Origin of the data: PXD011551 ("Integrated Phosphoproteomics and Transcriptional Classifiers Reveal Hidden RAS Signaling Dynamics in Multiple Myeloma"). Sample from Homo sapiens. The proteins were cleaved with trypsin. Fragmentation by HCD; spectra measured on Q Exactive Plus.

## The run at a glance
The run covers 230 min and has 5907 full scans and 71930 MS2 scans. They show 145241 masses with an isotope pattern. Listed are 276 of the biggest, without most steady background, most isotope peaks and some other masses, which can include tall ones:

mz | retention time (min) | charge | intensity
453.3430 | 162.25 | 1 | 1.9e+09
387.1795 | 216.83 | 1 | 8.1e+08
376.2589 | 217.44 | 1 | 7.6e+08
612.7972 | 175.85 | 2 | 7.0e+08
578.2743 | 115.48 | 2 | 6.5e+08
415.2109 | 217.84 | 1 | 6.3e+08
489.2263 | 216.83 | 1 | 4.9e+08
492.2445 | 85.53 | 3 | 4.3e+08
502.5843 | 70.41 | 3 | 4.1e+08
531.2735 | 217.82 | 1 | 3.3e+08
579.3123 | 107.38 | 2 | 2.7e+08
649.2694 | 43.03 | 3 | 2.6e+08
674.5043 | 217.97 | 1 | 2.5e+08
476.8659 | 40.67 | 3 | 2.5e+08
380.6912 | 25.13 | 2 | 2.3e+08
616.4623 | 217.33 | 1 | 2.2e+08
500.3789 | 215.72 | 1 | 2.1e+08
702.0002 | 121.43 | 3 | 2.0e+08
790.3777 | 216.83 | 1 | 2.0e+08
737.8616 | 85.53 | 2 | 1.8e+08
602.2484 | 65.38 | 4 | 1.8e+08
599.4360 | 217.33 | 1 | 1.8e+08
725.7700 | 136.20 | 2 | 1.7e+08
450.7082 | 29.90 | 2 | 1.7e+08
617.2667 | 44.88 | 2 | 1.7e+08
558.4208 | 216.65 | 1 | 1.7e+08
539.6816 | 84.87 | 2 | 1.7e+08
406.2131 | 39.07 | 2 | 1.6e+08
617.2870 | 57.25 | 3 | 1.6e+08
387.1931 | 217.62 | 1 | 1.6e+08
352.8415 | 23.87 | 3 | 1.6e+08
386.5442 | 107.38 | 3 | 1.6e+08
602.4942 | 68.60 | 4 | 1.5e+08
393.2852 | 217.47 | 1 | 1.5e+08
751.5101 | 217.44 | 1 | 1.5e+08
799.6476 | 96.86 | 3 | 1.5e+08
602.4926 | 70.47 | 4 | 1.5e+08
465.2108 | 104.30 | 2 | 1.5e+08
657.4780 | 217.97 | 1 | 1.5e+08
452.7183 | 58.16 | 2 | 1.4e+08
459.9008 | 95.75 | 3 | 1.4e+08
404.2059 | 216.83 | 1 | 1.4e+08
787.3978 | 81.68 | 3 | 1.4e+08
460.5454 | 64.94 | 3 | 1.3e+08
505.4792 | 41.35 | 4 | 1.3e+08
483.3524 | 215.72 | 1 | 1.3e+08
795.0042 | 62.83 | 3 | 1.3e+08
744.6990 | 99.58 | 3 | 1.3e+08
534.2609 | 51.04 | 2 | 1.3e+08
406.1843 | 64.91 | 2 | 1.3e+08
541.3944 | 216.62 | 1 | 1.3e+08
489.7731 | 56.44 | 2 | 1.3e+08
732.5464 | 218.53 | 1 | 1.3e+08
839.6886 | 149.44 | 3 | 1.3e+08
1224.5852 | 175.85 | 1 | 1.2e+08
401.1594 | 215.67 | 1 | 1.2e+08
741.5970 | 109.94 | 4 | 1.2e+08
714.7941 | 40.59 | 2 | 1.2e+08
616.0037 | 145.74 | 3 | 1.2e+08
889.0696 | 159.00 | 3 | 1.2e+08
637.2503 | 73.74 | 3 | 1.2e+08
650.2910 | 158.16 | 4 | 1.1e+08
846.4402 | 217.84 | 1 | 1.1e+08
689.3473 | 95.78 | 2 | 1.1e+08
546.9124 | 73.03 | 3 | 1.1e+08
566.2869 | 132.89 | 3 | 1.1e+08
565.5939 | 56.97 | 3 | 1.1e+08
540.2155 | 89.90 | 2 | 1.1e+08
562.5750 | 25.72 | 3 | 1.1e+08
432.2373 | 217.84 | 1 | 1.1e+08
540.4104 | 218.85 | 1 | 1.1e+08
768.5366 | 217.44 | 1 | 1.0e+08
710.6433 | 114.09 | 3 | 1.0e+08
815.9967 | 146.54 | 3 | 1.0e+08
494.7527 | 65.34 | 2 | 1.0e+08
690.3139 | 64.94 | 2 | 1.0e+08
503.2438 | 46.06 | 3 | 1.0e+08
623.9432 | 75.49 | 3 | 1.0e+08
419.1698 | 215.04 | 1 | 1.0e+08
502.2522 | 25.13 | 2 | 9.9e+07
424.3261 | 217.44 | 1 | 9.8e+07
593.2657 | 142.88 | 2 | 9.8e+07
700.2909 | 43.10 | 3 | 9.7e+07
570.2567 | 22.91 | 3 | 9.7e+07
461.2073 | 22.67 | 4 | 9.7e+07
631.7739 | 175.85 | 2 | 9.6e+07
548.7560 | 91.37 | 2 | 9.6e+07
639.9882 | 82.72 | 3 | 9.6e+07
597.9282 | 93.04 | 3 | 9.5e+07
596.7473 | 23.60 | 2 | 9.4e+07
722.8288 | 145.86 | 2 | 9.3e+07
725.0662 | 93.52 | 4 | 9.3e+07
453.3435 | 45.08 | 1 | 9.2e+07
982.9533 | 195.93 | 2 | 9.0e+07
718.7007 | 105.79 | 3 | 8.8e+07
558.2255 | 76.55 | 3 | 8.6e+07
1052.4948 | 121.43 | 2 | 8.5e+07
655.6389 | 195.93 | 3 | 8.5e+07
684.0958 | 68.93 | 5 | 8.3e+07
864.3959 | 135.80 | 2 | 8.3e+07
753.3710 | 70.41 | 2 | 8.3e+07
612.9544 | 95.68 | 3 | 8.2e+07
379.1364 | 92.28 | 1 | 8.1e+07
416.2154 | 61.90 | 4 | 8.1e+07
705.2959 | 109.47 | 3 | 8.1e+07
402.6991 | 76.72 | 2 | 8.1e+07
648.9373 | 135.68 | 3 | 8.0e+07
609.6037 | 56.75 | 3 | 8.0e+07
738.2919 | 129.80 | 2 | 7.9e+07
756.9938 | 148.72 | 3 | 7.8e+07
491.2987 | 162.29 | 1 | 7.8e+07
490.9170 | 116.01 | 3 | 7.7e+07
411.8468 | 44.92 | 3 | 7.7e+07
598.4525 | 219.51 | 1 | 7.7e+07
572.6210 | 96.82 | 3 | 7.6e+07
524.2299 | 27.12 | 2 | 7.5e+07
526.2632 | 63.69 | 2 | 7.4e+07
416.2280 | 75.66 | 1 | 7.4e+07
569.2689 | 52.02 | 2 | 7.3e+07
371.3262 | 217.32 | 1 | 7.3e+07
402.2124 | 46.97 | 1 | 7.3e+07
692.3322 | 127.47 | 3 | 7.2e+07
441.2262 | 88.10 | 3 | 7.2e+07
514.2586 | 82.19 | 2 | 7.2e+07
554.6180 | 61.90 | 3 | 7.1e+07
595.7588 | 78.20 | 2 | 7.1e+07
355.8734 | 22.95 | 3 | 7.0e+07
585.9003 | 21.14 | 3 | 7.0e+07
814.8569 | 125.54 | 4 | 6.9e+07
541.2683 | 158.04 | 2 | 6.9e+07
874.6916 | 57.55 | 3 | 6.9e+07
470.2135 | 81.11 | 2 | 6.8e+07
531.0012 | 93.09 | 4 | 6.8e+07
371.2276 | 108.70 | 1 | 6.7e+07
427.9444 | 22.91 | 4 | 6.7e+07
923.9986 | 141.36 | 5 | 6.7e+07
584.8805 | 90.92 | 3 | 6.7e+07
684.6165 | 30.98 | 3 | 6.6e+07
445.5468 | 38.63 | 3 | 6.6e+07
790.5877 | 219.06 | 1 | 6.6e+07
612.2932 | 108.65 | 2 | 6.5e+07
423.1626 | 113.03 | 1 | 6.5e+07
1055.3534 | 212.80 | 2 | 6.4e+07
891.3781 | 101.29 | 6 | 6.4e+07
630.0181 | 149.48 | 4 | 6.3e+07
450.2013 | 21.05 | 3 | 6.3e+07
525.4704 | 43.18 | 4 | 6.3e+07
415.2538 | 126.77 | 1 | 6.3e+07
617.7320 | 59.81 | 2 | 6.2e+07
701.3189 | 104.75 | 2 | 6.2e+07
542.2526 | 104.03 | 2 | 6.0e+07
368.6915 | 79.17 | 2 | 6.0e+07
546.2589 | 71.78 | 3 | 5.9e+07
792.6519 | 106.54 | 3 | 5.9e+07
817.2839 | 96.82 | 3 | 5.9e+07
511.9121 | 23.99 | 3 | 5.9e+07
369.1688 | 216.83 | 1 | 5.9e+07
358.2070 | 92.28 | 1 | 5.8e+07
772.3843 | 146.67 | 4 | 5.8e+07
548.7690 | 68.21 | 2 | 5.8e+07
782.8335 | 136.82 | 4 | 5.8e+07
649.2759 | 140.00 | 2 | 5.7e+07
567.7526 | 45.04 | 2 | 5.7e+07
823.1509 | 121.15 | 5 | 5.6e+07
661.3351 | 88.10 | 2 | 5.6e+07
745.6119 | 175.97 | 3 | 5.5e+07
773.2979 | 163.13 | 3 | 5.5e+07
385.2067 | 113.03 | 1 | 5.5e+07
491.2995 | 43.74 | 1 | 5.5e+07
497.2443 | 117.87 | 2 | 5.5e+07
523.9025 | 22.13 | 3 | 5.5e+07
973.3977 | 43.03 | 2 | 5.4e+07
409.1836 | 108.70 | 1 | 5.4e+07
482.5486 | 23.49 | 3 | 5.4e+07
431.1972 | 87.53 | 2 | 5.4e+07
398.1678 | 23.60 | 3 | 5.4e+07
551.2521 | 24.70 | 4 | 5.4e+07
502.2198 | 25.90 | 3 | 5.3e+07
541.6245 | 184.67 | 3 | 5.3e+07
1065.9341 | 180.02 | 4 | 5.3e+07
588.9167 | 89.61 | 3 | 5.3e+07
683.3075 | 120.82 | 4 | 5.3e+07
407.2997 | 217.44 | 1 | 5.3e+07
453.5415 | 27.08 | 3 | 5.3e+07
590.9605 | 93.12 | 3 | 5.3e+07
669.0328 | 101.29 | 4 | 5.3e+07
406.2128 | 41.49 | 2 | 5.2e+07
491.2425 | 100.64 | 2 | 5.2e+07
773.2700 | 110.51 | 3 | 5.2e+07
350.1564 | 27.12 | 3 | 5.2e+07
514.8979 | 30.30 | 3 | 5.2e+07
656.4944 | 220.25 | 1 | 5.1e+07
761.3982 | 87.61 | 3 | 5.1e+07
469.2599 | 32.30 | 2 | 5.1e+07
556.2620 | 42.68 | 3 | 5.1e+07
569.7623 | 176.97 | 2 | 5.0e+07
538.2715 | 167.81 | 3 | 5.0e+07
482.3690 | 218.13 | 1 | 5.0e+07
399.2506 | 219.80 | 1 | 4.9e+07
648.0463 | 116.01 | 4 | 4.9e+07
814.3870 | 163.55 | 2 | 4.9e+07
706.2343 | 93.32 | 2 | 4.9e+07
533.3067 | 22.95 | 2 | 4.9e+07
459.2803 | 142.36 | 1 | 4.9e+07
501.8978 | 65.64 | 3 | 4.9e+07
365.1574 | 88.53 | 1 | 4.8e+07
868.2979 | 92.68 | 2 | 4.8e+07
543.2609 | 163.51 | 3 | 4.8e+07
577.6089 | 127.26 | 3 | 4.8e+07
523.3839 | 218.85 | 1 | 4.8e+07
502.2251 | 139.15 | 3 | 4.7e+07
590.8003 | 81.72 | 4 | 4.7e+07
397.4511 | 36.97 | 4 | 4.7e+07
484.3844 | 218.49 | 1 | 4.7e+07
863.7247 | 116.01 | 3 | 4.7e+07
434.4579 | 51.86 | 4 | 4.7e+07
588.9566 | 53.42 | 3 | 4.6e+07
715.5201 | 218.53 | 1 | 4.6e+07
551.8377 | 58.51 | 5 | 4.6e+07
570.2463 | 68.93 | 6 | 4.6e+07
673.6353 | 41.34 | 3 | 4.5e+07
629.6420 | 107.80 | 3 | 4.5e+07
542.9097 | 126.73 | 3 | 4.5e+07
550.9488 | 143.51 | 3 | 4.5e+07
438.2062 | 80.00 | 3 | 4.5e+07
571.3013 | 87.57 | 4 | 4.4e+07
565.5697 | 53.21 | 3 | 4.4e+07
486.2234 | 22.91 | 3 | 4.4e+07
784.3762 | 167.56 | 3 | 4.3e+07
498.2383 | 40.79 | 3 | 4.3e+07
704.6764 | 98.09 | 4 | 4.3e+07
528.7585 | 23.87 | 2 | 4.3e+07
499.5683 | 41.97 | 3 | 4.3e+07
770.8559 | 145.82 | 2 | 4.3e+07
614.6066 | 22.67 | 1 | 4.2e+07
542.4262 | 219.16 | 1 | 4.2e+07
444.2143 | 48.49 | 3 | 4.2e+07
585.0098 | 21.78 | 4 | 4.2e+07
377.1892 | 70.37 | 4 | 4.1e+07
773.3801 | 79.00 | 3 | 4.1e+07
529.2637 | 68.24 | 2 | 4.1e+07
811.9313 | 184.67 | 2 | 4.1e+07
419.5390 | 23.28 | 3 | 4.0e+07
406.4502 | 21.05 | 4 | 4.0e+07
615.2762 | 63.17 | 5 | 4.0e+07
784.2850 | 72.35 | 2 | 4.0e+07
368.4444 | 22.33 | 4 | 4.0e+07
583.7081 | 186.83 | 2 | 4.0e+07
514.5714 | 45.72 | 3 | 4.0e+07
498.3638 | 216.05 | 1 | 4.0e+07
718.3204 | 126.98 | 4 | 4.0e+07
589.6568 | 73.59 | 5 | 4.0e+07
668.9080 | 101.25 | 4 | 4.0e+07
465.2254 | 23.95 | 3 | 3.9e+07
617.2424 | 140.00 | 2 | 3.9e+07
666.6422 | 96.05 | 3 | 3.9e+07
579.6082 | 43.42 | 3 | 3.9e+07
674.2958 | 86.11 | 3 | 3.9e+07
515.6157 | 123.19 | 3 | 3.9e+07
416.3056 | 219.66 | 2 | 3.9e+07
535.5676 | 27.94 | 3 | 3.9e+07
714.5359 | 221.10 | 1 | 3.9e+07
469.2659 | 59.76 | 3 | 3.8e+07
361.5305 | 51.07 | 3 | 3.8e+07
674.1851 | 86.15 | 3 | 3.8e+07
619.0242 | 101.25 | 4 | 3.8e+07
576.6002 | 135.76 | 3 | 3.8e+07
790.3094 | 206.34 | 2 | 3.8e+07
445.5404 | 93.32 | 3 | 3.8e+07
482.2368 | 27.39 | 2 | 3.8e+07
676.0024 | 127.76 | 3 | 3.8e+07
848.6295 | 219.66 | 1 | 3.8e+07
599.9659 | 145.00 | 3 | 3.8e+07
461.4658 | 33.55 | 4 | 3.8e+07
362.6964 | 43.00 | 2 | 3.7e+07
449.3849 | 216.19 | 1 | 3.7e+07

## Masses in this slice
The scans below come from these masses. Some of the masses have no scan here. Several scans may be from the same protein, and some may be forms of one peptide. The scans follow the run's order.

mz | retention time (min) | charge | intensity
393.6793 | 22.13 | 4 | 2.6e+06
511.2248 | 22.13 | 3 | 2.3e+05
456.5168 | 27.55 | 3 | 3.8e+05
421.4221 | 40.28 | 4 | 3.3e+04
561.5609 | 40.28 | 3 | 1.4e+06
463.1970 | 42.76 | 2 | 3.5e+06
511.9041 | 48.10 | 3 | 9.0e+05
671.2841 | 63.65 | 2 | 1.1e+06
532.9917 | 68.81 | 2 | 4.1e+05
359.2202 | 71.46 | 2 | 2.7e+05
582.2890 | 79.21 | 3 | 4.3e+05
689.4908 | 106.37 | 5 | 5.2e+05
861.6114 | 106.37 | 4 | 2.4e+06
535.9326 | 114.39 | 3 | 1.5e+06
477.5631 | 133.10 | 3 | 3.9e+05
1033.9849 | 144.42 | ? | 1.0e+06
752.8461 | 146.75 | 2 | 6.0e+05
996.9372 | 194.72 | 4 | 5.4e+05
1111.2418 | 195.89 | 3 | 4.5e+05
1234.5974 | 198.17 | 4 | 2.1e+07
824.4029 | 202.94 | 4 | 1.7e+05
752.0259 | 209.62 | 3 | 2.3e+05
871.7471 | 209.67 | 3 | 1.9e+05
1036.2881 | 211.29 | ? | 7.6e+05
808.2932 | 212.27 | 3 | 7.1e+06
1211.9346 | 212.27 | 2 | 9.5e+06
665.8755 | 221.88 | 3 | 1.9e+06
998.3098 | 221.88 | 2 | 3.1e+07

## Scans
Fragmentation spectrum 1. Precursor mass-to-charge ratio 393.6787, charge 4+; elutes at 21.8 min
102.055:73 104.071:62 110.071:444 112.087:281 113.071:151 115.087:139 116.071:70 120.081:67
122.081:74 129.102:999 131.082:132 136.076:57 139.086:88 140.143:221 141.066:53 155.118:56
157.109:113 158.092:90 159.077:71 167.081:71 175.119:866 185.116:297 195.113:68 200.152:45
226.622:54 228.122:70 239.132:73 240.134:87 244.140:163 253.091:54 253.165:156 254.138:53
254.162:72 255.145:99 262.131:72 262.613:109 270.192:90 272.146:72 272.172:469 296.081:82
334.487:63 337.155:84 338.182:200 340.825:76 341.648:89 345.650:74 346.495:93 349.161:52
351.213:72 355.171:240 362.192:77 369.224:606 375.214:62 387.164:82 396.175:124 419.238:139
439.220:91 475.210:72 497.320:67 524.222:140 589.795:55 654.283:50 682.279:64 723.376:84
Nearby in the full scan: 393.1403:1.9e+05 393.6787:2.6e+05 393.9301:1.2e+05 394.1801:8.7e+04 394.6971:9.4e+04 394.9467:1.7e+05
Plausible peptides:
* GTHDRDPS(+79.97)EKPPR - 98%
Protein: Cytoplasmic 60S subunit biogenesis factor ZNF622 (ZNF622, Q969S3)
Peaks accounted for:
175.119: y1
369.224: y3
272.172: y2
110.071: immonium H
185.116: y3 2+
112.087: immonium R-NH3
524.222: internal HDRD
131.082: a2
157.109: y1-H2O
255.145: y2-NH3
158.092: y1-NH3
341.648: b6 2+
387.164: internal DRD
102.055: immonium E
254.162: y2-H2O
351.213: y3-H2O
159.077: b2
497.320: y4
589.795: y10-H3PO4 2+
141.066: b2-H2O

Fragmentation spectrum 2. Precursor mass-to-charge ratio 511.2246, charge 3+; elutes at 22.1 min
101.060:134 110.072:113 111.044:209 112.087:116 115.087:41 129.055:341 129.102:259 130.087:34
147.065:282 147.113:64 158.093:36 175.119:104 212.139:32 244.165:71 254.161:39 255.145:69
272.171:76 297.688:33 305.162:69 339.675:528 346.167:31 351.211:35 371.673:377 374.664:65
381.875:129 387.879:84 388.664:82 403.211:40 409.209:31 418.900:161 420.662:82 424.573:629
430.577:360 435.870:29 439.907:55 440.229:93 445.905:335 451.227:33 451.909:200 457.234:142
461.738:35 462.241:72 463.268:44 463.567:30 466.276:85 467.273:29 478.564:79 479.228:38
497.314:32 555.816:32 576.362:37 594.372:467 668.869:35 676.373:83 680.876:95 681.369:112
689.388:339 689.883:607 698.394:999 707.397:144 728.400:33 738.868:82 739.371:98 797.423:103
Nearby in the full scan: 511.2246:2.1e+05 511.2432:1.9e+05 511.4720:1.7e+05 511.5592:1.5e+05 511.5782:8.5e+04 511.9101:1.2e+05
Plausible peptides:
* S(+79.97)GM(+15.99)RSRS(+79.97)PPRPK - 55%
* SGM(+15.99)RS(+79.97)RS(+79.97)PPRPK - 30%
* something else - 15%
Same sequence; the site is what is uncertain.
Protein: Splicing factor Cactin (CACTIN, Q8WUQ7)
Peaks accounted for (top candidate):
594.372: y5
129.102: y1-H2O
112.087: immonium R-NH3
420.662: b7-H3PO4 2+
478.564: p-H3PO4 3+
244.165: y2
147.113: y1
130.087: y1-NH3
297.688: y5 2+
497.314: y4

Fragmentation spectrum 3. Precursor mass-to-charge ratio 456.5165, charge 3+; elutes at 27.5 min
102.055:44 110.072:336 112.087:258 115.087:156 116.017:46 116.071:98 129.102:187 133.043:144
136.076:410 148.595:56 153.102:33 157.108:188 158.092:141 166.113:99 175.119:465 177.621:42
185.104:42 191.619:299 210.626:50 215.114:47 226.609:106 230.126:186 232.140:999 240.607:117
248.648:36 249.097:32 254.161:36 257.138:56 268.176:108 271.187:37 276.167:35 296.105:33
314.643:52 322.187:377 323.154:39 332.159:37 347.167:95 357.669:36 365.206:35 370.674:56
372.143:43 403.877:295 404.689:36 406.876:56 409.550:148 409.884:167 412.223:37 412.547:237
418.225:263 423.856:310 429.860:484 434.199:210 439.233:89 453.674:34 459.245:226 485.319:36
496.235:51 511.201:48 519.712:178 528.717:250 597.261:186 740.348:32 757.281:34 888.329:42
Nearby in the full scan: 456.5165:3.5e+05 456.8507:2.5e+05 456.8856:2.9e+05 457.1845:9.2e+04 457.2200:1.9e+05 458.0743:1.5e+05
Plausible peptides:
* RRS(+79.97)MC(+57.02)YSDGR - 99%
Protein: Cell division cycle-associated protein 2 (CDCA2, Q69YH5)
Peaks accounted for:
232.140: y2
175.119: y1
136.076: immonium Y
423.856: p-H3PO4 3+
191.619: b3-H3PO4 2+
112.087: immonium R-NH3
434.199: y4
157.108: b2 2+
597.261: y5
519.712: b8-H3PO4 2+
133.043: immonium C(cam)
158.092: y1-NH3
240.607: b3 2+
347.167: y3
148.595: b2-NH3 2+
257.138: b4-H3PO4 2+
215.114: y2-NH3
888.329: y7

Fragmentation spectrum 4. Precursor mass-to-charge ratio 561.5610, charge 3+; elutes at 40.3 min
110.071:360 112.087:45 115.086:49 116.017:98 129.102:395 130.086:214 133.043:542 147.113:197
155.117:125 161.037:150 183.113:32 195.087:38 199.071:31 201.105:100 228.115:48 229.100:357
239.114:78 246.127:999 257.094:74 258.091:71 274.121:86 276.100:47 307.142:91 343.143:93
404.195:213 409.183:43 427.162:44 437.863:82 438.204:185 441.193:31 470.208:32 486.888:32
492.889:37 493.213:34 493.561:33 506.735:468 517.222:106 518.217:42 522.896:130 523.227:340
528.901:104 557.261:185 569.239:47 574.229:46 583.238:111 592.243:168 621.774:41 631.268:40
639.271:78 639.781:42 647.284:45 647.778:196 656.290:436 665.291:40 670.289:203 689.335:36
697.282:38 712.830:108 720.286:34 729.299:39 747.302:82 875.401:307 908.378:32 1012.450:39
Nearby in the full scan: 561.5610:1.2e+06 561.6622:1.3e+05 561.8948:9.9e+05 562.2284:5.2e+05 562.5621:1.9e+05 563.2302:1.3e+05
Plausible peptides:
* C(+57.02)LS(+79.97)ETHGEREPC(+57.02)K - 99%
Protein: E3 SUMO-protein ligase CBX4 (CBX4, O00257)
Peaks accounted for:
246.127: a2
133.043: a1
506.735: y8 2+
656.290: y11-H3PO4 2+
129.102: y1-H2O
110.071: immonium H
875.401: y7
130.086: y1-NH3
404.195: y3
147.113: y1
438.204: y7 2+
557.261: y9 2+
712.830: y12-H3PO4 2+
528.901: p-H3PO4 3+
343.143: b3-H3PO4
307.142: y2
274.121: b2
239.114: internal TH
258.091: internal PC(+57.02)
112.087: immonium R-NH3
639.781: b11-H3PO4 2+
621.774: y10 2+
1012.450: y8
195.087: internal HG
689.335: y5

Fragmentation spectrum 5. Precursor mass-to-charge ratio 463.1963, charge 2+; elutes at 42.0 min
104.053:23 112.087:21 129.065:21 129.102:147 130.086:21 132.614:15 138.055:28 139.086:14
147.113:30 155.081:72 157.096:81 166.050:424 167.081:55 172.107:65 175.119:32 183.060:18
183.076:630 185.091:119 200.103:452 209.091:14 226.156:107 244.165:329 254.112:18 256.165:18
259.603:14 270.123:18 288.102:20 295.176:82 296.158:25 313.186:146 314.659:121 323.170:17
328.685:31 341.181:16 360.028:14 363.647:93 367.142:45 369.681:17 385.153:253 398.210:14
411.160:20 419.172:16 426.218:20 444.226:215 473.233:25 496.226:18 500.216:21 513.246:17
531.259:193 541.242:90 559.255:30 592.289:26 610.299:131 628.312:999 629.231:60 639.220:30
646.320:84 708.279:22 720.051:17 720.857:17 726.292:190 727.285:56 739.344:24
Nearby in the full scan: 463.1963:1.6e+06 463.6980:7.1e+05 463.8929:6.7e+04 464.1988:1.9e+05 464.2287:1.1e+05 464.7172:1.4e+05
Plausible peptides:
* AQPSMS(+79.97)PK - 99%
Protein: Cytoplasmic 60S subunit biogenesis factor ZNF622 (ZNF622, Q969S3)
Peaks accounted for:
628.312: y6-H3PO4
183.076: b2-NH3
200.103: b2
244.165: y2
444.226: y4-H3PO4
531.259: y5-H3PO4
726.292: y6
129.102: y1-H2O
313.186: y3-H3PO4
314.659: y6-H3PO4 2+
185.091: internal PS
226.156: y2-H2O
363.647: y6 2+
157.096: internal PS-CO
172.107: a2
629.231: y5
167.081: internal PS-H2O
147.113: y1
104.053: immonium M
708.279: y6-H2O
130.086: y1-NH3
411.160: y3

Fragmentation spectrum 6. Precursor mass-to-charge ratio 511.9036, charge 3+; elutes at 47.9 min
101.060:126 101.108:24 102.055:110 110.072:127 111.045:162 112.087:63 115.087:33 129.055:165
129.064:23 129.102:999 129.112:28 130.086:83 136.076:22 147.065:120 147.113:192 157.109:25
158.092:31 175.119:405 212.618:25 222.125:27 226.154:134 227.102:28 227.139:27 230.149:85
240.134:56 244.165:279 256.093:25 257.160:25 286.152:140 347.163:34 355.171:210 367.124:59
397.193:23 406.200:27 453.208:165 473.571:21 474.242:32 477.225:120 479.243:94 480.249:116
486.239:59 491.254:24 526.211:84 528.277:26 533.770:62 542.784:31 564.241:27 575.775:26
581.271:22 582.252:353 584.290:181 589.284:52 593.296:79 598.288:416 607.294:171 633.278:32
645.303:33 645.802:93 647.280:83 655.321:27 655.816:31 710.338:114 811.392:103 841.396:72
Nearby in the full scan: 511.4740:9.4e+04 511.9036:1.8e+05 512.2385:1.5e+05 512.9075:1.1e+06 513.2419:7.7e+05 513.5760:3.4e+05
Plausible peptides:
* KQS(+79.97)EGLTKEYDR - 99%
Protein: B-cell receptor-associated protein 31 (BCAP31, P51572)
Peaks accounted for:
175.119: y1
582.252: y4
453.208: y3
102.055: immonium E
811.392: y6
479.243: p-H3PO4 3+
112.087: immonium R-NH3
240.134: b2-NH3
347.163: y5-NH3 2+
158.092: y1-NH3
129.112: immonium R
564.241: y4-H2O
406.200: y6 2+
157.109: y1-H2O
257.160: b2
101.108: a1
491.254: y8 2+
397.193: y6-H2O 2+
136.076: immonium Y

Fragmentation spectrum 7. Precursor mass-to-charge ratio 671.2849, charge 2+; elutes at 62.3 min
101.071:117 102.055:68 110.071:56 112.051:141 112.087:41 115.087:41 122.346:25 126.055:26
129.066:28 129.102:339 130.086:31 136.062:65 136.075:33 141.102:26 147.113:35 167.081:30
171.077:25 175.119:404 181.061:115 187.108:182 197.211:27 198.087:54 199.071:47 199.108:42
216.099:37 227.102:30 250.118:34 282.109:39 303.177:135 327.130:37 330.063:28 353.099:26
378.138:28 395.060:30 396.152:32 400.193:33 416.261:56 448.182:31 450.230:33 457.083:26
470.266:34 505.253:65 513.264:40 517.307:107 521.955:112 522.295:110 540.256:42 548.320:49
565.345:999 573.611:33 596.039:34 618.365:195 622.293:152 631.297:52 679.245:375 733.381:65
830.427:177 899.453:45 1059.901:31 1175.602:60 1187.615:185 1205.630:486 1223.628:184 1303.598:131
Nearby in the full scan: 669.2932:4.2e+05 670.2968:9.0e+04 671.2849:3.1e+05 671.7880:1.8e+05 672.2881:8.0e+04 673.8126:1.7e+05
Plausible peptides:
* ESQS(+79.97)PDTTIQR - 90%
Protein: Transportin-1 (TNPO1, Q92973)
Peaks accounted for:
175.119: y1
618.365: y5
830.427: y7
622.293: p-H3PO4 2+
303.177: y2
101.071: immonium Q
517.307: y4
102.055: a1
733.381: y6
416.261: y3
199.071: b2-H2O
899.453: y8-H3PO4
112.087: immonium R-NH3
327.130: b3-H2O
450.230: y8-H3PO4 2+

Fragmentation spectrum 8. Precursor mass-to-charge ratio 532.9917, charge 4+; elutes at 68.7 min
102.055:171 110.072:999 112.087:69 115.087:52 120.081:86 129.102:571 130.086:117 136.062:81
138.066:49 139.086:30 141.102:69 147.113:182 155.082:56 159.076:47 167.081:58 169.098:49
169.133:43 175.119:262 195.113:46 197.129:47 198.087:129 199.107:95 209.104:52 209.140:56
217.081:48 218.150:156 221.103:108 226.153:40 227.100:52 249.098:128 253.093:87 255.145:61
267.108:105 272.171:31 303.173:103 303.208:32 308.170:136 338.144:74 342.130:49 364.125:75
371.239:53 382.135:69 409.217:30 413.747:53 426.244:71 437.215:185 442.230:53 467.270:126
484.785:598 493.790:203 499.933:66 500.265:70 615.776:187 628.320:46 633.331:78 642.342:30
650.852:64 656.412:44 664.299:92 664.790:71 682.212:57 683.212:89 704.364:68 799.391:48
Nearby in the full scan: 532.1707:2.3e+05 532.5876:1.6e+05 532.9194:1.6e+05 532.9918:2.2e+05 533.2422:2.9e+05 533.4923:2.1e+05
Plausible peptides:
* VAHEPVAPPEDKES(+79.97)ESEAK - 55%
* VAHEPVAPPEDKESES(+79.97)EAK - 35%
Same sequence; the site is what is uncertain.
Protein: Phosphatidate cytidylyltransferase 2 (CDS2, O95674)
Peaks accounted for (top candidate):
110.072: immonium H
129.102: y1-H2O
615.776: y11-H3PO4 2+
437.215: b4
147.113: y1
102.055: immonium E
218.150: y2
308.170: b3
130.086: y1-NH3
664.299: y12-H3PO4 2+
633.331: b6
338.144: internal AHE
704.364: b7
209.104: y4-NH3 2+
342.130: internal PED
799.391: b15-H3PO4 2+
409.217: a4

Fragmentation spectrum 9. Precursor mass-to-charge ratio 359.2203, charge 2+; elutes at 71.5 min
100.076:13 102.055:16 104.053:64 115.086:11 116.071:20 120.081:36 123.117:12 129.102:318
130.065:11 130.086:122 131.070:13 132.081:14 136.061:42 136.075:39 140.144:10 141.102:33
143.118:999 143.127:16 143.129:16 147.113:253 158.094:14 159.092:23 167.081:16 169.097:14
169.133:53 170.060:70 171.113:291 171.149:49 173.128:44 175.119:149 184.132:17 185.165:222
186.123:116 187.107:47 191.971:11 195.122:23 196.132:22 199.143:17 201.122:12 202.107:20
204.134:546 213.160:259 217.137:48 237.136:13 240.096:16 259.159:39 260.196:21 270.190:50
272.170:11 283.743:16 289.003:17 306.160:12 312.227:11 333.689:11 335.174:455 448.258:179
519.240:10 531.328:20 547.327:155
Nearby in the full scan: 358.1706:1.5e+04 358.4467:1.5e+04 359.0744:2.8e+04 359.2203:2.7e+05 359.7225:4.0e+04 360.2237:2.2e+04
Plausible peptides:
* AVVLMGK - 98%
Protein: Large ribosomal subunit protein uL10 (RPLP0, P05388)
Peaks accounted for:
143.118: a2
204.134: y2
335.174: y3
129.102: y1-H2O
171.113: b2
213.160: internal VL
147.113: y1
185.165: internal VL-CO
448.258: y4
547.327: y5
130.086: y1-NH3
186.123: y2-H2O
104.053: immonium M
171.149: internal VV-CO
187.107: y2-NH3
199.143: internal VV
312.227: internal VVL

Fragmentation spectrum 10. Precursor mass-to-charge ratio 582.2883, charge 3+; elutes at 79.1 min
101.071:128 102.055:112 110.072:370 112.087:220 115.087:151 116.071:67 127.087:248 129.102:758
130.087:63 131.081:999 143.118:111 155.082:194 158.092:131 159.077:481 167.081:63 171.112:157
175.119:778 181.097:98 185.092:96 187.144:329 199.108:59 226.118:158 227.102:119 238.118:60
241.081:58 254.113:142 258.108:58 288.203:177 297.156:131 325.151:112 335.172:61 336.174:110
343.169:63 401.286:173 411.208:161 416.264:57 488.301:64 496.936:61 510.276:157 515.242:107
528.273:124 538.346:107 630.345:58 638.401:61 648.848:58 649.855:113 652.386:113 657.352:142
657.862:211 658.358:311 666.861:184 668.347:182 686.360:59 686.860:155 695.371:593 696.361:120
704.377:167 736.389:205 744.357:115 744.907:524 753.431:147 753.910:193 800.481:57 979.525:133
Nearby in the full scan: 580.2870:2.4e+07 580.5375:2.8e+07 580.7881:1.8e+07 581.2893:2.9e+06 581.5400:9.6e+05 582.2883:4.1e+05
Plausible peptides:
* SAVGARGS(+79.97)PETNHLIR - 98%
Protein: Cell division cycle-associated protein 2 (CDCA2, Q69YH5)
Peaks accounted for:
131.081: a2
175.119: y1
695.371: y13-H3PO4 2+
744.907: y14-H3PO4 2+
159.077: b2
110.072: immonium H
112.087: immonium R-NH3
666.861: y12-H3PO4 2+
668.347: b8-H3PO4
288.203: y2
401.286: y3
171.112: internal AV
753.431: y6
979.525: y8
297.156: b4-H2O
158.092: y1-NH3
227.102: internal PE
744.357: y13 2+
652.386: y5
102.055: immonium E
143.118: internal AV-CO
538.346: y4
199.108: internal PE-CO

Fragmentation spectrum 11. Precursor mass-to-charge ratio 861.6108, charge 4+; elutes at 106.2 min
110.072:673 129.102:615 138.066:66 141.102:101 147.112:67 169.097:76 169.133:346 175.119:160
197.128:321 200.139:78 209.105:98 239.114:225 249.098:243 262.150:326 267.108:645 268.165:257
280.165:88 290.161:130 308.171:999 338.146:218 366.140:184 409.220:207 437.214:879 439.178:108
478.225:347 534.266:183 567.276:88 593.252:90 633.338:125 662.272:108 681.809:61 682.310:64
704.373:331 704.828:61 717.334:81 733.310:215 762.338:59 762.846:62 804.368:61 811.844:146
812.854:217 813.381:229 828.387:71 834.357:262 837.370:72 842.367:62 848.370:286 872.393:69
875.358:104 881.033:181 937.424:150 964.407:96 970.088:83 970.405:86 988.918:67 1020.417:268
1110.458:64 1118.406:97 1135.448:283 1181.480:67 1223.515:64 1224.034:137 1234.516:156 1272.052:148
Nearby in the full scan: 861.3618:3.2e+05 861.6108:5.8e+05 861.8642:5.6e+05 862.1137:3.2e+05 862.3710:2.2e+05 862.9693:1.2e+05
Plausible peptides:
* VAHEPVAPPEDKES(+79.97)ESEAKVDGETAS(+79.97)DSESR selected as M+1 - 65%
* VAHEPVAPPEDKESES(+79.97)EAKVDGETAS(+79.97)DSESR selected as M+1 - 30%
Same sequence; the site is what is uncertain.
Protein: Phosphatidate cytidylyltransferase 2 (CDS2, O95674)
Peaks accounted for (top candidate):
308.171: b3
437.214: b4
110.072: immonium H
267.108: internal HE
478.225: y4
169.133: internal PV-CO
704.373: b7
262.150: y2
197.128: internal PV
848.370: b15 2+
1135.448: y11-H3PO4
1020.417: y10-H3PO4
834.357: y8-H3PO4
268.165: internal PVA
249.098: internal HE-H2O
239.114: internal HE-CO
338.146: internal AHE
733.310: y7-H3PO4
409.220: a4
534.266: b5
175.119: y1
1234.516: y12-H3PO4
290.161: b3-H2O
633.338: b6
662.272: y6-H3PO4
141.102: internal AP-CO
209.105: internal AH
1118.406: y10
593.252: y5
567.276: internal PPEDK
717.334: y14-H3PO4 2+
200.139: internal AK
169.097: internal AP
682.310: y13-H3PO4 2+ M+1
681.809: y13-H3PO4 2+

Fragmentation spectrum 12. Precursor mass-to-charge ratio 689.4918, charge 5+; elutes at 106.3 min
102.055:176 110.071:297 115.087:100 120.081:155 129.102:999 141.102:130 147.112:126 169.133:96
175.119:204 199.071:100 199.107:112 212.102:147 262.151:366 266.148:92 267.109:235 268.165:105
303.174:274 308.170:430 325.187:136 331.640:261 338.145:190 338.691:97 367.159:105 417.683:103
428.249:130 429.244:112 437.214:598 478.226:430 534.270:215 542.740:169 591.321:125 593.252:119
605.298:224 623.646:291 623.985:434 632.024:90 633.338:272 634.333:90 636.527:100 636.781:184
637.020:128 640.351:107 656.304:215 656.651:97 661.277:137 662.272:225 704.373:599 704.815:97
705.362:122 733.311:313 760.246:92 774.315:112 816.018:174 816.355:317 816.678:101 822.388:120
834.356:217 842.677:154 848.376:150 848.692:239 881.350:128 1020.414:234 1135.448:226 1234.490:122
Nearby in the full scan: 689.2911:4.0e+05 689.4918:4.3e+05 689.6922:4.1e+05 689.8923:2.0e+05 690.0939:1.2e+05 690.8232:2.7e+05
Plausible peptides:
* VAHEPVAPPEDKES(+79.97)ESEAKVDGETAS(+79.97)DSESR selected as M+1 - 55%
* VAHEPVAPPEDKESES(+79.97)EAKVDGETAS(+79.97)DSESR selected as M+1 - 40%
Same sequence; the site is what is uncertain.
Protein: Phosphatidate cytidylyltransferase 2 (CDS2, O95674)
Peaks accounted for (top candidate):
704.373: b7
437.214: b4
478.226: y4
308.170: b3
262.151: y2
733.311: y7-H3PO4
110.071: immonium H
633.338: b6
331.640: y6-H3PO4 2+
267.109: internal HE
1020.414: y10-H3PO4
1135.448: y11-H3PO4
662.272: y6-H3PO4
834.356: y8-H3PO4
534.270: b5
175.119: y1
338.145: internal AHE
102.055: immonium E
848.376: b15 2+
428.249: internal EAKV
881.350: y23 3+
593.252: y5
268.165: internal PVA
367.159: y7-H3PO4 2+
417.683: y8-H3PO4 2+
760.246: y6
266.148: internal APP

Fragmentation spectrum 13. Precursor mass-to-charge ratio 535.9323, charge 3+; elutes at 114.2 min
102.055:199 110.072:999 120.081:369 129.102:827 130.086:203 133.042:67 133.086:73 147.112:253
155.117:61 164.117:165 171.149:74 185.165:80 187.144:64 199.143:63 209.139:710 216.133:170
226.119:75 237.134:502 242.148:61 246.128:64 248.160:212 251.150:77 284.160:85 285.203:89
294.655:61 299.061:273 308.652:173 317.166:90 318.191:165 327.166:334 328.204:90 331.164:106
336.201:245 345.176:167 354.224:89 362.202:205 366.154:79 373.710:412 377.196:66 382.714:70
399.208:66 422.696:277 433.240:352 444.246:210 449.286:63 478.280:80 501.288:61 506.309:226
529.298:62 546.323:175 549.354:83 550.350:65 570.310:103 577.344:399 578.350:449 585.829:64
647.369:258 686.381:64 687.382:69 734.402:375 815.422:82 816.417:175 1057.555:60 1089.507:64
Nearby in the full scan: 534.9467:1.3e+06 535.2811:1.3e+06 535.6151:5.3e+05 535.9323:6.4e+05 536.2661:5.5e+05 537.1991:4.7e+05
Plausible peptides:
* RKS(+79.97)FC(+57.02)ISTLANTK - 99%
Protein: Cell division cycle-associated protein 2 (CDCA2, Q69YH5)
Peaks accounted for:
129.102: y1-H2O
734.402: y7
120.081: immonium F
433.240: y4
647.369: y6
147.112: y1
248.160: y2
362.202: y3
130.086: y1-NH3
546.323: y5
345.176: y3-NH3
331.164: b5-H3PO4 2+
354.224: b3-H3PO4
285.203: b2
251.150: b4-H3PO4 2+
133.042: immonium C(cam)
529.298: y5-NH3
501.288: b4-H3PO4

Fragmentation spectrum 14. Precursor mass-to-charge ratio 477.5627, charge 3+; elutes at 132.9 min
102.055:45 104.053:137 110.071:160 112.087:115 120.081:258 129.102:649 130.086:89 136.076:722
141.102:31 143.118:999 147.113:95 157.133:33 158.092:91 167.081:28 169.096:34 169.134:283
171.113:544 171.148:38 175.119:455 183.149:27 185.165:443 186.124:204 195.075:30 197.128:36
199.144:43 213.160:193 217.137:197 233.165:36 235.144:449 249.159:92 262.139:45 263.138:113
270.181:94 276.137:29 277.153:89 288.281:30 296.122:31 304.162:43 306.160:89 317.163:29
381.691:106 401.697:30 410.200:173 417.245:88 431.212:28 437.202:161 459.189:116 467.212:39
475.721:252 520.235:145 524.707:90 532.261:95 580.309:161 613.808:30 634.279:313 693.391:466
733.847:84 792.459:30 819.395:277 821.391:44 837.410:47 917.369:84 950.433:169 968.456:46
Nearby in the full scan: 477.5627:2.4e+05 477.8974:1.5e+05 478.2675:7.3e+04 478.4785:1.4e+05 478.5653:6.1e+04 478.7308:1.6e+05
Plausible peptides:
* AVVLMGKNT(+79.97)MMR - 99%
Protein: Large ribosomal subunit protein uL10 (RPLP0, P05388)
Peaks accounted for:
143.118: a2
171.113: b2
175.119: y1
185.165: internal VL-CO
634.279: y5-H3PO4
819.395: y7-H3PO4
475.721: y8-H3PO4 2+
186.124: internal GK
213.160: internal VL
410.200: y7-H3PO4 2+
950.433: y8-H3PO4
437.202: y3
520.235: y4-H3PO4
104.053: immonium M
459.189: y7 2+
112.087: immonium R-NH3
381.691: y6-H3PO4 2+
532.261: y9-H3PO4 2+
270.181: b3
158.092: y1-NH3
524.707: y8 2+
306.160: y2
917.369: y7
199.144: internal VV
171.148: internal VV-CO
317.163: internal MGK

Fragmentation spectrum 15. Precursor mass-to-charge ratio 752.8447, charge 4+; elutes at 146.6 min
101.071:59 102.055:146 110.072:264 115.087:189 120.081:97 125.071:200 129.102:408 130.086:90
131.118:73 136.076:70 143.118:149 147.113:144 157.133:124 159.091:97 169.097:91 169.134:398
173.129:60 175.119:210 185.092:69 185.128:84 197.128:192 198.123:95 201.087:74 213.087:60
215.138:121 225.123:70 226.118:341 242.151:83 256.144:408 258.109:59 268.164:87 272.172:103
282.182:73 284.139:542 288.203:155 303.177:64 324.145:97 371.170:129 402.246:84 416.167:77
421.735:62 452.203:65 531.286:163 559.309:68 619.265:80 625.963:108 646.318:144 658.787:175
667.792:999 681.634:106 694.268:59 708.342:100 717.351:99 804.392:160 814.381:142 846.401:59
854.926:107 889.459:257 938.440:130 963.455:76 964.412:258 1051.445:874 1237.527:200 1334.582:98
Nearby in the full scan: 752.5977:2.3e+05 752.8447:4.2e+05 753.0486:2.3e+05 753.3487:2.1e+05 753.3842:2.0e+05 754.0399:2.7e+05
Plausible peptides: unknown

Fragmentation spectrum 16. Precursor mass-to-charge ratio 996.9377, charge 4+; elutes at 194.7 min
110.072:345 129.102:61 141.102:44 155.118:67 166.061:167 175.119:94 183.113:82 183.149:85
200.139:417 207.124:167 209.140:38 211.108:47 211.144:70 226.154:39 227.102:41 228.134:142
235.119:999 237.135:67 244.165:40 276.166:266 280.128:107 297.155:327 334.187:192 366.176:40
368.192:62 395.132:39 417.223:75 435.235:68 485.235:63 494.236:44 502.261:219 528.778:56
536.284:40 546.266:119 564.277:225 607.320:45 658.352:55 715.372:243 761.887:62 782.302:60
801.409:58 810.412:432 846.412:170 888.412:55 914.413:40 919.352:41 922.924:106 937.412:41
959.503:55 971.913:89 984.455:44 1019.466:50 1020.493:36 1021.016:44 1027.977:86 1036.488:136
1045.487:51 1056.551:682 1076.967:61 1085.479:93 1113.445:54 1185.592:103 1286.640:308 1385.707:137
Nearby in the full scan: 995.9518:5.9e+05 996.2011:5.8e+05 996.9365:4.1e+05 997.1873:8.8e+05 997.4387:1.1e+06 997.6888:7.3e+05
Plausible peptides:
* NIS(+79.97)AGS(+79.97)LGSLLGHHHGQGAES(+79.97)DPHVTEPLMGGVPETR - 30%
* NIS(+79.97)AGS(+79.97)LGS(+79.97)LLGHHHGQGAESDPHVTEPLMGGVPETR - 30%
* NIS(+79.97)AGSLGS(+79.97)LLGHHHGQGAES(+79.97)DPHVTEPLMGGVPETR - 25%
* something else - 15%
Same sequence; the site is what is uncertain.
Protein: Anion exchange protein 2 (SLC4A2, P04920)
Peaks accounted for (top candidate):
235.119: internal PH
1056.551: y10
810.412: y15 2+
200.139: a2
110.072: immonium H
297.155: b3-H3PO4
1286.640: y12
276.166: y2
715.372: y7
564.277: internal PHVTE
502.261: y4
334.187: internal PHV
846.412: y8
207.124: internal PH-CO
228.134: b2
1385.707: y13
1185.592: y11
175.119: y1
183.149: internal PL-CO
211.144: internal PL
435.235: internal PHVT
237.135: internal HV
485.235: y4-NH3
761.887: y14 2+
368.192: b4-H3PO4
801.409: y15-H2O 2+
528.778: y10 2+
959.503: y9
658.352: y6
211.108: b2-NH3
227.102: internal EP
395.132: b3
209.140: internal HV-CO

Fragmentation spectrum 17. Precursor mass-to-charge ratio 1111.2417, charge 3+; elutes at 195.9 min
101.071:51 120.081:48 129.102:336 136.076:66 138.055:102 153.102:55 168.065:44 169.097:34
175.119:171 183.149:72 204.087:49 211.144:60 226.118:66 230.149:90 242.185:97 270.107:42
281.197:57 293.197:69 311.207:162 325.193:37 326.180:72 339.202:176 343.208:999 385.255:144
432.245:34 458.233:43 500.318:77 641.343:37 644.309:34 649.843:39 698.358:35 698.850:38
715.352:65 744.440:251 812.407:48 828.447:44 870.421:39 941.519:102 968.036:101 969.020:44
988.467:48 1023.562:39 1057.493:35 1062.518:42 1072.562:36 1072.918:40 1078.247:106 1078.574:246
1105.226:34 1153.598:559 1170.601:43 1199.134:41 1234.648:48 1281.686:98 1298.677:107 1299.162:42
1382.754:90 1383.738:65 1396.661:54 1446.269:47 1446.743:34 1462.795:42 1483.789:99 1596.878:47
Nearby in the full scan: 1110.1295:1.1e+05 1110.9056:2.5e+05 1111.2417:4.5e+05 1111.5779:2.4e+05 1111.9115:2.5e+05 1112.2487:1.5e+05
Plausible peptides:
* KLS(+79.97)PTKEAFGEQPLQ(+0.98)LTTKPDLLAWDPAR - 70%
* KLS(+79.97)PTKEAFGEQPLQLTTKPDLLAWDPAR selected as M+1 - 15%
* something else - 15%
Deamidation and a 13C precursor both add about 1 Da.
Protein: E3 SUMO-protein ligase CBX4 (CBX4, O00257)
Peaks accounted for (top candidate):
343.208: y3
1153.598: y10
1078.574: p-H3PO4 3+
339.202: internal QPL
175.119: y1
311.207: b3-H3PO4
1298.677: b12-H3PO4
941.519: y8
1483.789: y13
1281.686: y11
242.185: b2
1382.754: y12
230.149: internal TK
183.149: internal PL-CO
326.180: y3-NH3
226.118: internal QP
715.352: y6
211.144: internal PL
1396.661: b12
101.071: immonium Q
1234.648: y22 2+
120.081: immonium F
1446.269: b26-H3PO4 2+
1596.878: y14
828.447: y7
1170.601: b11-H3PO4
458.233: y4
1299.162: y23 2+
1199.134: y21 2+
649.843: b12-H3PO4 2+
1023.562: y18-H2O 2+
641.343: y11 2+
698.358: b13-H3PO4 2+
644.309: y5
169.097: internal PA
1105.226: p-H2O 3+

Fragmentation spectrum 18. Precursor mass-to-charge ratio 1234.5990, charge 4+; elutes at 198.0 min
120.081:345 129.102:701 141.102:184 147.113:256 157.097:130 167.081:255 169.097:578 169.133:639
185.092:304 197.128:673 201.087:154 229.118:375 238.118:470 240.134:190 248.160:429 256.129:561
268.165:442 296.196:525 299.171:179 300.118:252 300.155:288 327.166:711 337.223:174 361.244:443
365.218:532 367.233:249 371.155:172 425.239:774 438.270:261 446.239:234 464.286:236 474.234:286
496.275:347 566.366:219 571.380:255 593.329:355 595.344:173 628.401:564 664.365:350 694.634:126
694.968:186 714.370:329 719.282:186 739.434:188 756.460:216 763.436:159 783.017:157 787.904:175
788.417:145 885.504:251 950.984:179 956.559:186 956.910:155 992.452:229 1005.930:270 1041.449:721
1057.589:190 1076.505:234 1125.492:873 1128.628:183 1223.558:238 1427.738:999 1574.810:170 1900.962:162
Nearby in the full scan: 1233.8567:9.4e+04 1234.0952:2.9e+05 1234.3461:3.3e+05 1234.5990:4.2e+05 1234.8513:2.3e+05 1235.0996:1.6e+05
Plausible peptides: no peptide assigned

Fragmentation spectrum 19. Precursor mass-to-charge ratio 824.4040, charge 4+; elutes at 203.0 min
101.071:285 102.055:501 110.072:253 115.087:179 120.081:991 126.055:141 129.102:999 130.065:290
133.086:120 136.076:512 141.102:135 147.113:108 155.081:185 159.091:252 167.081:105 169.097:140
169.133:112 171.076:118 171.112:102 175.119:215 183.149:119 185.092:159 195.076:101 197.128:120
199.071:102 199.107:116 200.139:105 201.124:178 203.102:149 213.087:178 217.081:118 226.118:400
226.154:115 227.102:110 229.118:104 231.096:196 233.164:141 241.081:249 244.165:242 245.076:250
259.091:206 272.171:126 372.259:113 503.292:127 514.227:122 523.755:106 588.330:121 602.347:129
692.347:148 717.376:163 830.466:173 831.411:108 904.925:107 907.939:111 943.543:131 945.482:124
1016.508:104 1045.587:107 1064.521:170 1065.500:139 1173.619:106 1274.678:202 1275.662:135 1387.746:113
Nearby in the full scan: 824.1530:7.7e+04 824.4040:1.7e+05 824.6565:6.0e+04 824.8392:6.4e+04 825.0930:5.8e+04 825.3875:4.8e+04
Plausible peptides:
* KAPGFGGFGSSAVSGGS(+79.97)TAAMITETIIETDKPK selected as M+2 - 35%
* KAPGFGGFGSSAVS(+79.97)GGSTAAMITETIIETDKPK selected as M+2 - 25%
* KAPGFGGFGSSAVSGGST(+79.97)AAMITETIIETDKPK selected as M+2 - 20%
* something else - 20%
Same sequence; the site is what is uncertain.
Protein: Coatomer subunit delta (ARCN1, P48444)
Peaks accounted for (top candidate):
129.102: y1-H2O
120.081: immonium F
102.055: immonium E
226.118: internal APG
244.165: y2
1274.678: y11
830.466: y7
1064.521: b12
717.376: y6
169.097: b4-NH3 2+
1065.500: y20 2+
943.543: y8
588.330: y5
226.154: y2-H2O
372.259: y3
1387.746: y12
147.113: y1
523.755: b12-H2O 2+
1173.619: y10
200.139: b2
1016.508: y20-H3PO4 2+

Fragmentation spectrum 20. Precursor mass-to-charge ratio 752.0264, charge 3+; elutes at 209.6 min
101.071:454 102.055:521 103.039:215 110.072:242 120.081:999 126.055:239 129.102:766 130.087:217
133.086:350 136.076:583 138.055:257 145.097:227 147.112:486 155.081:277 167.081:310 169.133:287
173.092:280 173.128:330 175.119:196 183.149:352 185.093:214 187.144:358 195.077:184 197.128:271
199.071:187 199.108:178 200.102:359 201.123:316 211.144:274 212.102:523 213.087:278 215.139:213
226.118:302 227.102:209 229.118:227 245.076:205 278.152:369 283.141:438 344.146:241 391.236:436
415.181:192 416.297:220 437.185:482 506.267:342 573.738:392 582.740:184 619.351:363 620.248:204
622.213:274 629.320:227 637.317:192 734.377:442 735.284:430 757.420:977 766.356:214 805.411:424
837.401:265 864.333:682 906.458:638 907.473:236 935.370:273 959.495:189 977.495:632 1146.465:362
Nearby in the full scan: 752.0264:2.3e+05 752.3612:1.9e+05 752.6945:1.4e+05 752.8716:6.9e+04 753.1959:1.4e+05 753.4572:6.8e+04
Plausible peptides:
* VPT(+79.97)DEIEAQTLATADLDLMK - 98%
Protein: Anion exchange protein 2 (SLC4A2, P04920)
Peaks accounted for:
129.102: y1-H2O
864.333: b7
906.458: y8
977.495: y9
102.055: immonium E
147.112: y1
101.071: immonium Q
734.377: y6
391.236: y3
735.284: b6
805.411: y7
278.152: y2
619.351: y5
1146.465: b10-H2O
506.267: y4
169.133: a2
622.213: b5
935.370: b8
197.128: b2
837.401: b8-H3PO4
344.146: internal DLD
130.087: y1-NH3
766.356: b7-H3PO4
415.181: internal ADLD
637.317: b6-H3PO4
959.495: y9-H2O

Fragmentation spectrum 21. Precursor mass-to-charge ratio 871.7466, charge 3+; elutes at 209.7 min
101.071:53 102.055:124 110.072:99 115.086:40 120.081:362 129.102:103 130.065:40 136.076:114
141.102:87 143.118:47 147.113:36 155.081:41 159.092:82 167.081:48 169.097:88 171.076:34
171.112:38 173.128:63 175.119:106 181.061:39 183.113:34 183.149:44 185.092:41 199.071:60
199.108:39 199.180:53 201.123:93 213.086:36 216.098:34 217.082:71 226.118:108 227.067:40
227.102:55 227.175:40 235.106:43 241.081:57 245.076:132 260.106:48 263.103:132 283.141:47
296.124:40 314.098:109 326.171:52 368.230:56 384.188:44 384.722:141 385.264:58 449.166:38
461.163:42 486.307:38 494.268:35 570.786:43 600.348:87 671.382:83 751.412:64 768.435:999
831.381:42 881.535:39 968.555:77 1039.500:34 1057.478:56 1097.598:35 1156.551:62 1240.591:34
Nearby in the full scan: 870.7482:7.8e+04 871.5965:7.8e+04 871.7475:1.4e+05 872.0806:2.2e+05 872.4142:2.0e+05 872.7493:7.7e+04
Plausible peptides:
* VTFGEDLS(+79.97)PEVFDESLPANTPLR - 98%
Protein: Cell division cycle-associated protein 2 (CDCA2, Q69YH5)
Peaks accounted for:
768.435: y7
120.081: immonium F
384.722: y7 2+
263.103: internal FD
245.076: internal ED
102.055: immonium E
175.119: y1
201.123: b2
169.097: internal PA
600.348: y5
141.102: internal PA-CO
671.382: y6
968.555: y9
217.082: internal ES
751.412: y7-NH3
173.128: a2
1156.551: b11-H3PO4
199.071: internal ES-H2O
368.230: y3-NH3
1057.478: b10-H3PO4
227.102: internal PE
326.171: internal PEV
283.141: internal PAN
384.188: internal PANT
235.106: internal FD-CO
831.381: b8-H3PO4
227.067: internal ED-H2O
199.108: internal TP
449.166: internal FGED
486.307: y4
171.112: internal TP-CO
1097.598: y10
183.113: b2-H2O
216.098: internal NT

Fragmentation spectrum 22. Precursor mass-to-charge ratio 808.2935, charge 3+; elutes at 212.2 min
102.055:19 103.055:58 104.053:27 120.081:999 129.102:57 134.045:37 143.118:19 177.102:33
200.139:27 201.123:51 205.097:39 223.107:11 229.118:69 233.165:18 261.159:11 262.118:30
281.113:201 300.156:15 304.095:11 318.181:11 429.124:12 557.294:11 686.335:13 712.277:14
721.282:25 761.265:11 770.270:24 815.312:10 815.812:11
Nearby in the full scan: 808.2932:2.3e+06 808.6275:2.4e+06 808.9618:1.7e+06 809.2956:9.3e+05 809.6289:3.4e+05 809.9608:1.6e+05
Plausible peptides:
* VEAKEES(+79.97)EES(+79.97)DEDMGFGLFD - 90%
Protein: Large ribosomal subunit protein uL10 (RPLP0, P05388) (or a close relative)
Peaks accounted for:
120.081: immonium F
281.113: y2
229.118: b2
201.123: a2
205.097: internal GF
134.045: y1
177.102: internal GF-CO
262.118: internal GFG
200.139: internal AK
104.053: immonium M
770.270: b13-H3PO4 2+
102.055: immonium E
233.165: internal LF-CO
300.156: b3
686.335: b6
318.181: internal FGL
557.294: b5
261.159: internal LF
304.095: internal DMG

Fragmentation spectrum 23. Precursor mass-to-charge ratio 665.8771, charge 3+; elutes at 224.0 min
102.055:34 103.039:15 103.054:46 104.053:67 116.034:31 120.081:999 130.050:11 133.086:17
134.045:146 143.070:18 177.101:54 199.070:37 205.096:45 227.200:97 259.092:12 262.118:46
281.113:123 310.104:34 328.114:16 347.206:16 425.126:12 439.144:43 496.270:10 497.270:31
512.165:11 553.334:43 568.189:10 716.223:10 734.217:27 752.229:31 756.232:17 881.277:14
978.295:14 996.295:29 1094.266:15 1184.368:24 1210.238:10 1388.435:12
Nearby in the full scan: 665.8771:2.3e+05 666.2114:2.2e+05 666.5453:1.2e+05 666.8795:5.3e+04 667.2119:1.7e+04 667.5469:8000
Against scan 22, the neutral mass is about 427.25 Da lighter. Recurring here: that scan's y1 and y2. Moved by the same mass: scan 22's b6 to 259.092 (b2 here).
Plausible peptides:
* EES(+79.97)EES(+79.97)DEDMGFGLFD - 90%
Protein: Large ribosomal subunit protein uL10 (RPLP0, P05388) (or a close relative)
Peaks accounted for:
120.081: immonium F
134.045: y1
281.113: y2
104.053: immonium M
177.101: internal GF-CO
262.118: internal GFG
205.096: internal GF
102.055: a1
116.034: y1-H2O
328.114: b3-H3PO4
259.092: b2

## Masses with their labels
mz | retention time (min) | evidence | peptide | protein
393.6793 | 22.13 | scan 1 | GTHDRDPS(+79.97)EKPPR | ZNF622
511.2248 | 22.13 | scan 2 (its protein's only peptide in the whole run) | S(+79.97)GM(+15.99)RSRS(+79.97)PPRPK (site uncertain) | CACTIN (rests on one peptide)
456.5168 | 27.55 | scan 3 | RRS(+79.97)MC(+57.02)YSDGR | CDCA2
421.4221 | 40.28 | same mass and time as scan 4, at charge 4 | C(+57.02)LS(+79.97)ETHGEREPC(+57.02)K | CBX4
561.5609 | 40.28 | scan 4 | C(+57.02)LS(+79.97)ETHGEREPC(+57.02)K | CBX4
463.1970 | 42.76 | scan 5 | AQPSMS(+79.97)PK | ZNF622
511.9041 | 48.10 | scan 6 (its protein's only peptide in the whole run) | KQS(+79.97)EGLTKEYDR | BCAP31 (rests on one peptide)
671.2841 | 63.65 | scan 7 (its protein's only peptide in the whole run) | ESQS(+79.97)PDTTIQR | TNPO1 (rests on one peptide)
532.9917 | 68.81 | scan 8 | VAHEPVAPPEDKES(+79.97)ESEAK (site uncertain) | CDS2
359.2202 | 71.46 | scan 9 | AVVLMGK | RPLP0
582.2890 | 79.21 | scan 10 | SAVGARGS(+79.97)PETNHLIR | CDCA2
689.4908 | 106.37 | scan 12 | VAHEPVAPPEDKES(+79.97)ESEAKVDGETAS(+79.97)DSESR selected as M+1 (site uncertain) | CDS2
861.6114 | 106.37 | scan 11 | VAHEPVAPPEDKES(+79.97)ESEAKVDGETAS(+79.97)DSESR selected as M+1 (site uncertain) | CDS2
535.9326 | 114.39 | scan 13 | RKS(+79.97)FC(+57.02)ISTLANTK | CDCA2
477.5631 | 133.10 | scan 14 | AVVLMGKNT(+79.97)MMR | RPLP0
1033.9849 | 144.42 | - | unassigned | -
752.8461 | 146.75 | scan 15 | unassigned | -
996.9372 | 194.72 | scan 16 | NIS(+79.97)AGS(+79.97)LGSLLGHHHGQGAES(+79.97)DPHVTEPLMGGVPETR (site uncertain) | SLC4A2
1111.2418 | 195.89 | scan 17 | KLS(+79.97)PTKEAFGEQPLQ(+0.98)LTTKPDLLAWDPAR (uncertain) | CBX4
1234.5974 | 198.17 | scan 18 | unassigned | -
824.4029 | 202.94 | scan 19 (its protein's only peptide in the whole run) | KAPGFGGFGSSAVSGGS(+79.97)TAAMITETIIETDKPK selected as M+2 (site uncertain) | ARCN1 (rests on one peptide)
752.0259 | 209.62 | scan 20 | VPT(+79.97)DEIEAQTLATADLDLMK | SLC4A2
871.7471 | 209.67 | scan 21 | VTFGEDLS(+79.97)PEVFDESLPANTPLR | CDCA2
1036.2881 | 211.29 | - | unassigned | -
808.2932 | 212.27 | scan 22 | VEAKEES(+79.97)EES(+79.97)DEDMGFGLFD | RPLP0 (or a close relative)
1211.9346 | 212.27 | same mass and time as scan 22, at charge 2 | VEAKEES(+79.97)EES(+79.97)DEDMGFGLFD | RPLP0 (or a close relative)
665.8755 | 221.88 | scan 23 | EES(+79.97)EES(+79.97)DEDMGFGLFD | RPLP0 (or a close relative)
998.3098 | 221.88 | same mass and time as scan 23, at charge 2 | EES(+79.97)EES(+79.97)DEDMGFGLFD | RPLP0 (or a close relative)

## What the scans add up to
- Scans 1 and 5: 2 peptides of Cytoplasmic 60S subunit biogenesis factor ZNF622 (ZNF622, Q969S3). These scans cover residues 138-145 and 167-179 of its 477 residues.
- Scans 3, 10, 13 and 21: 4 peptides of Cell division cycle-associated protein 2 (CDCA2, Q69YH5). These scans cover residues 91-106, 393-415, 831-840 and 975-987 of its 1023 residues.
- Scans 4 and 17: 2 peptides of E3 SUMO-protein ligase CBX4 (CBX4, O00257). These scans cover residues 347-375 and 413-425 of its 560 residues.
- Scans 8, 11 and 12: 2 peptides of Phosphatidate cytidylyltransferase 2 (CDS2, O95674). These scans cover residues 8-38 of its 445 residues.
- Scans 9, 14, 22 and 23: 4 peptides of Large ribosomal subunit protein uL10 (RPLP0, P05388). These scans cover residues 51-62 and 298-317 of its 317 residues. 2 of the peptides could also come from a close relative.
- Scans 16 and 20: 2 peptides of Anion exchange protein 2 (SLC4A2, P04920). These scans cover residues 255-274 and 441-477 of its 1241 residues.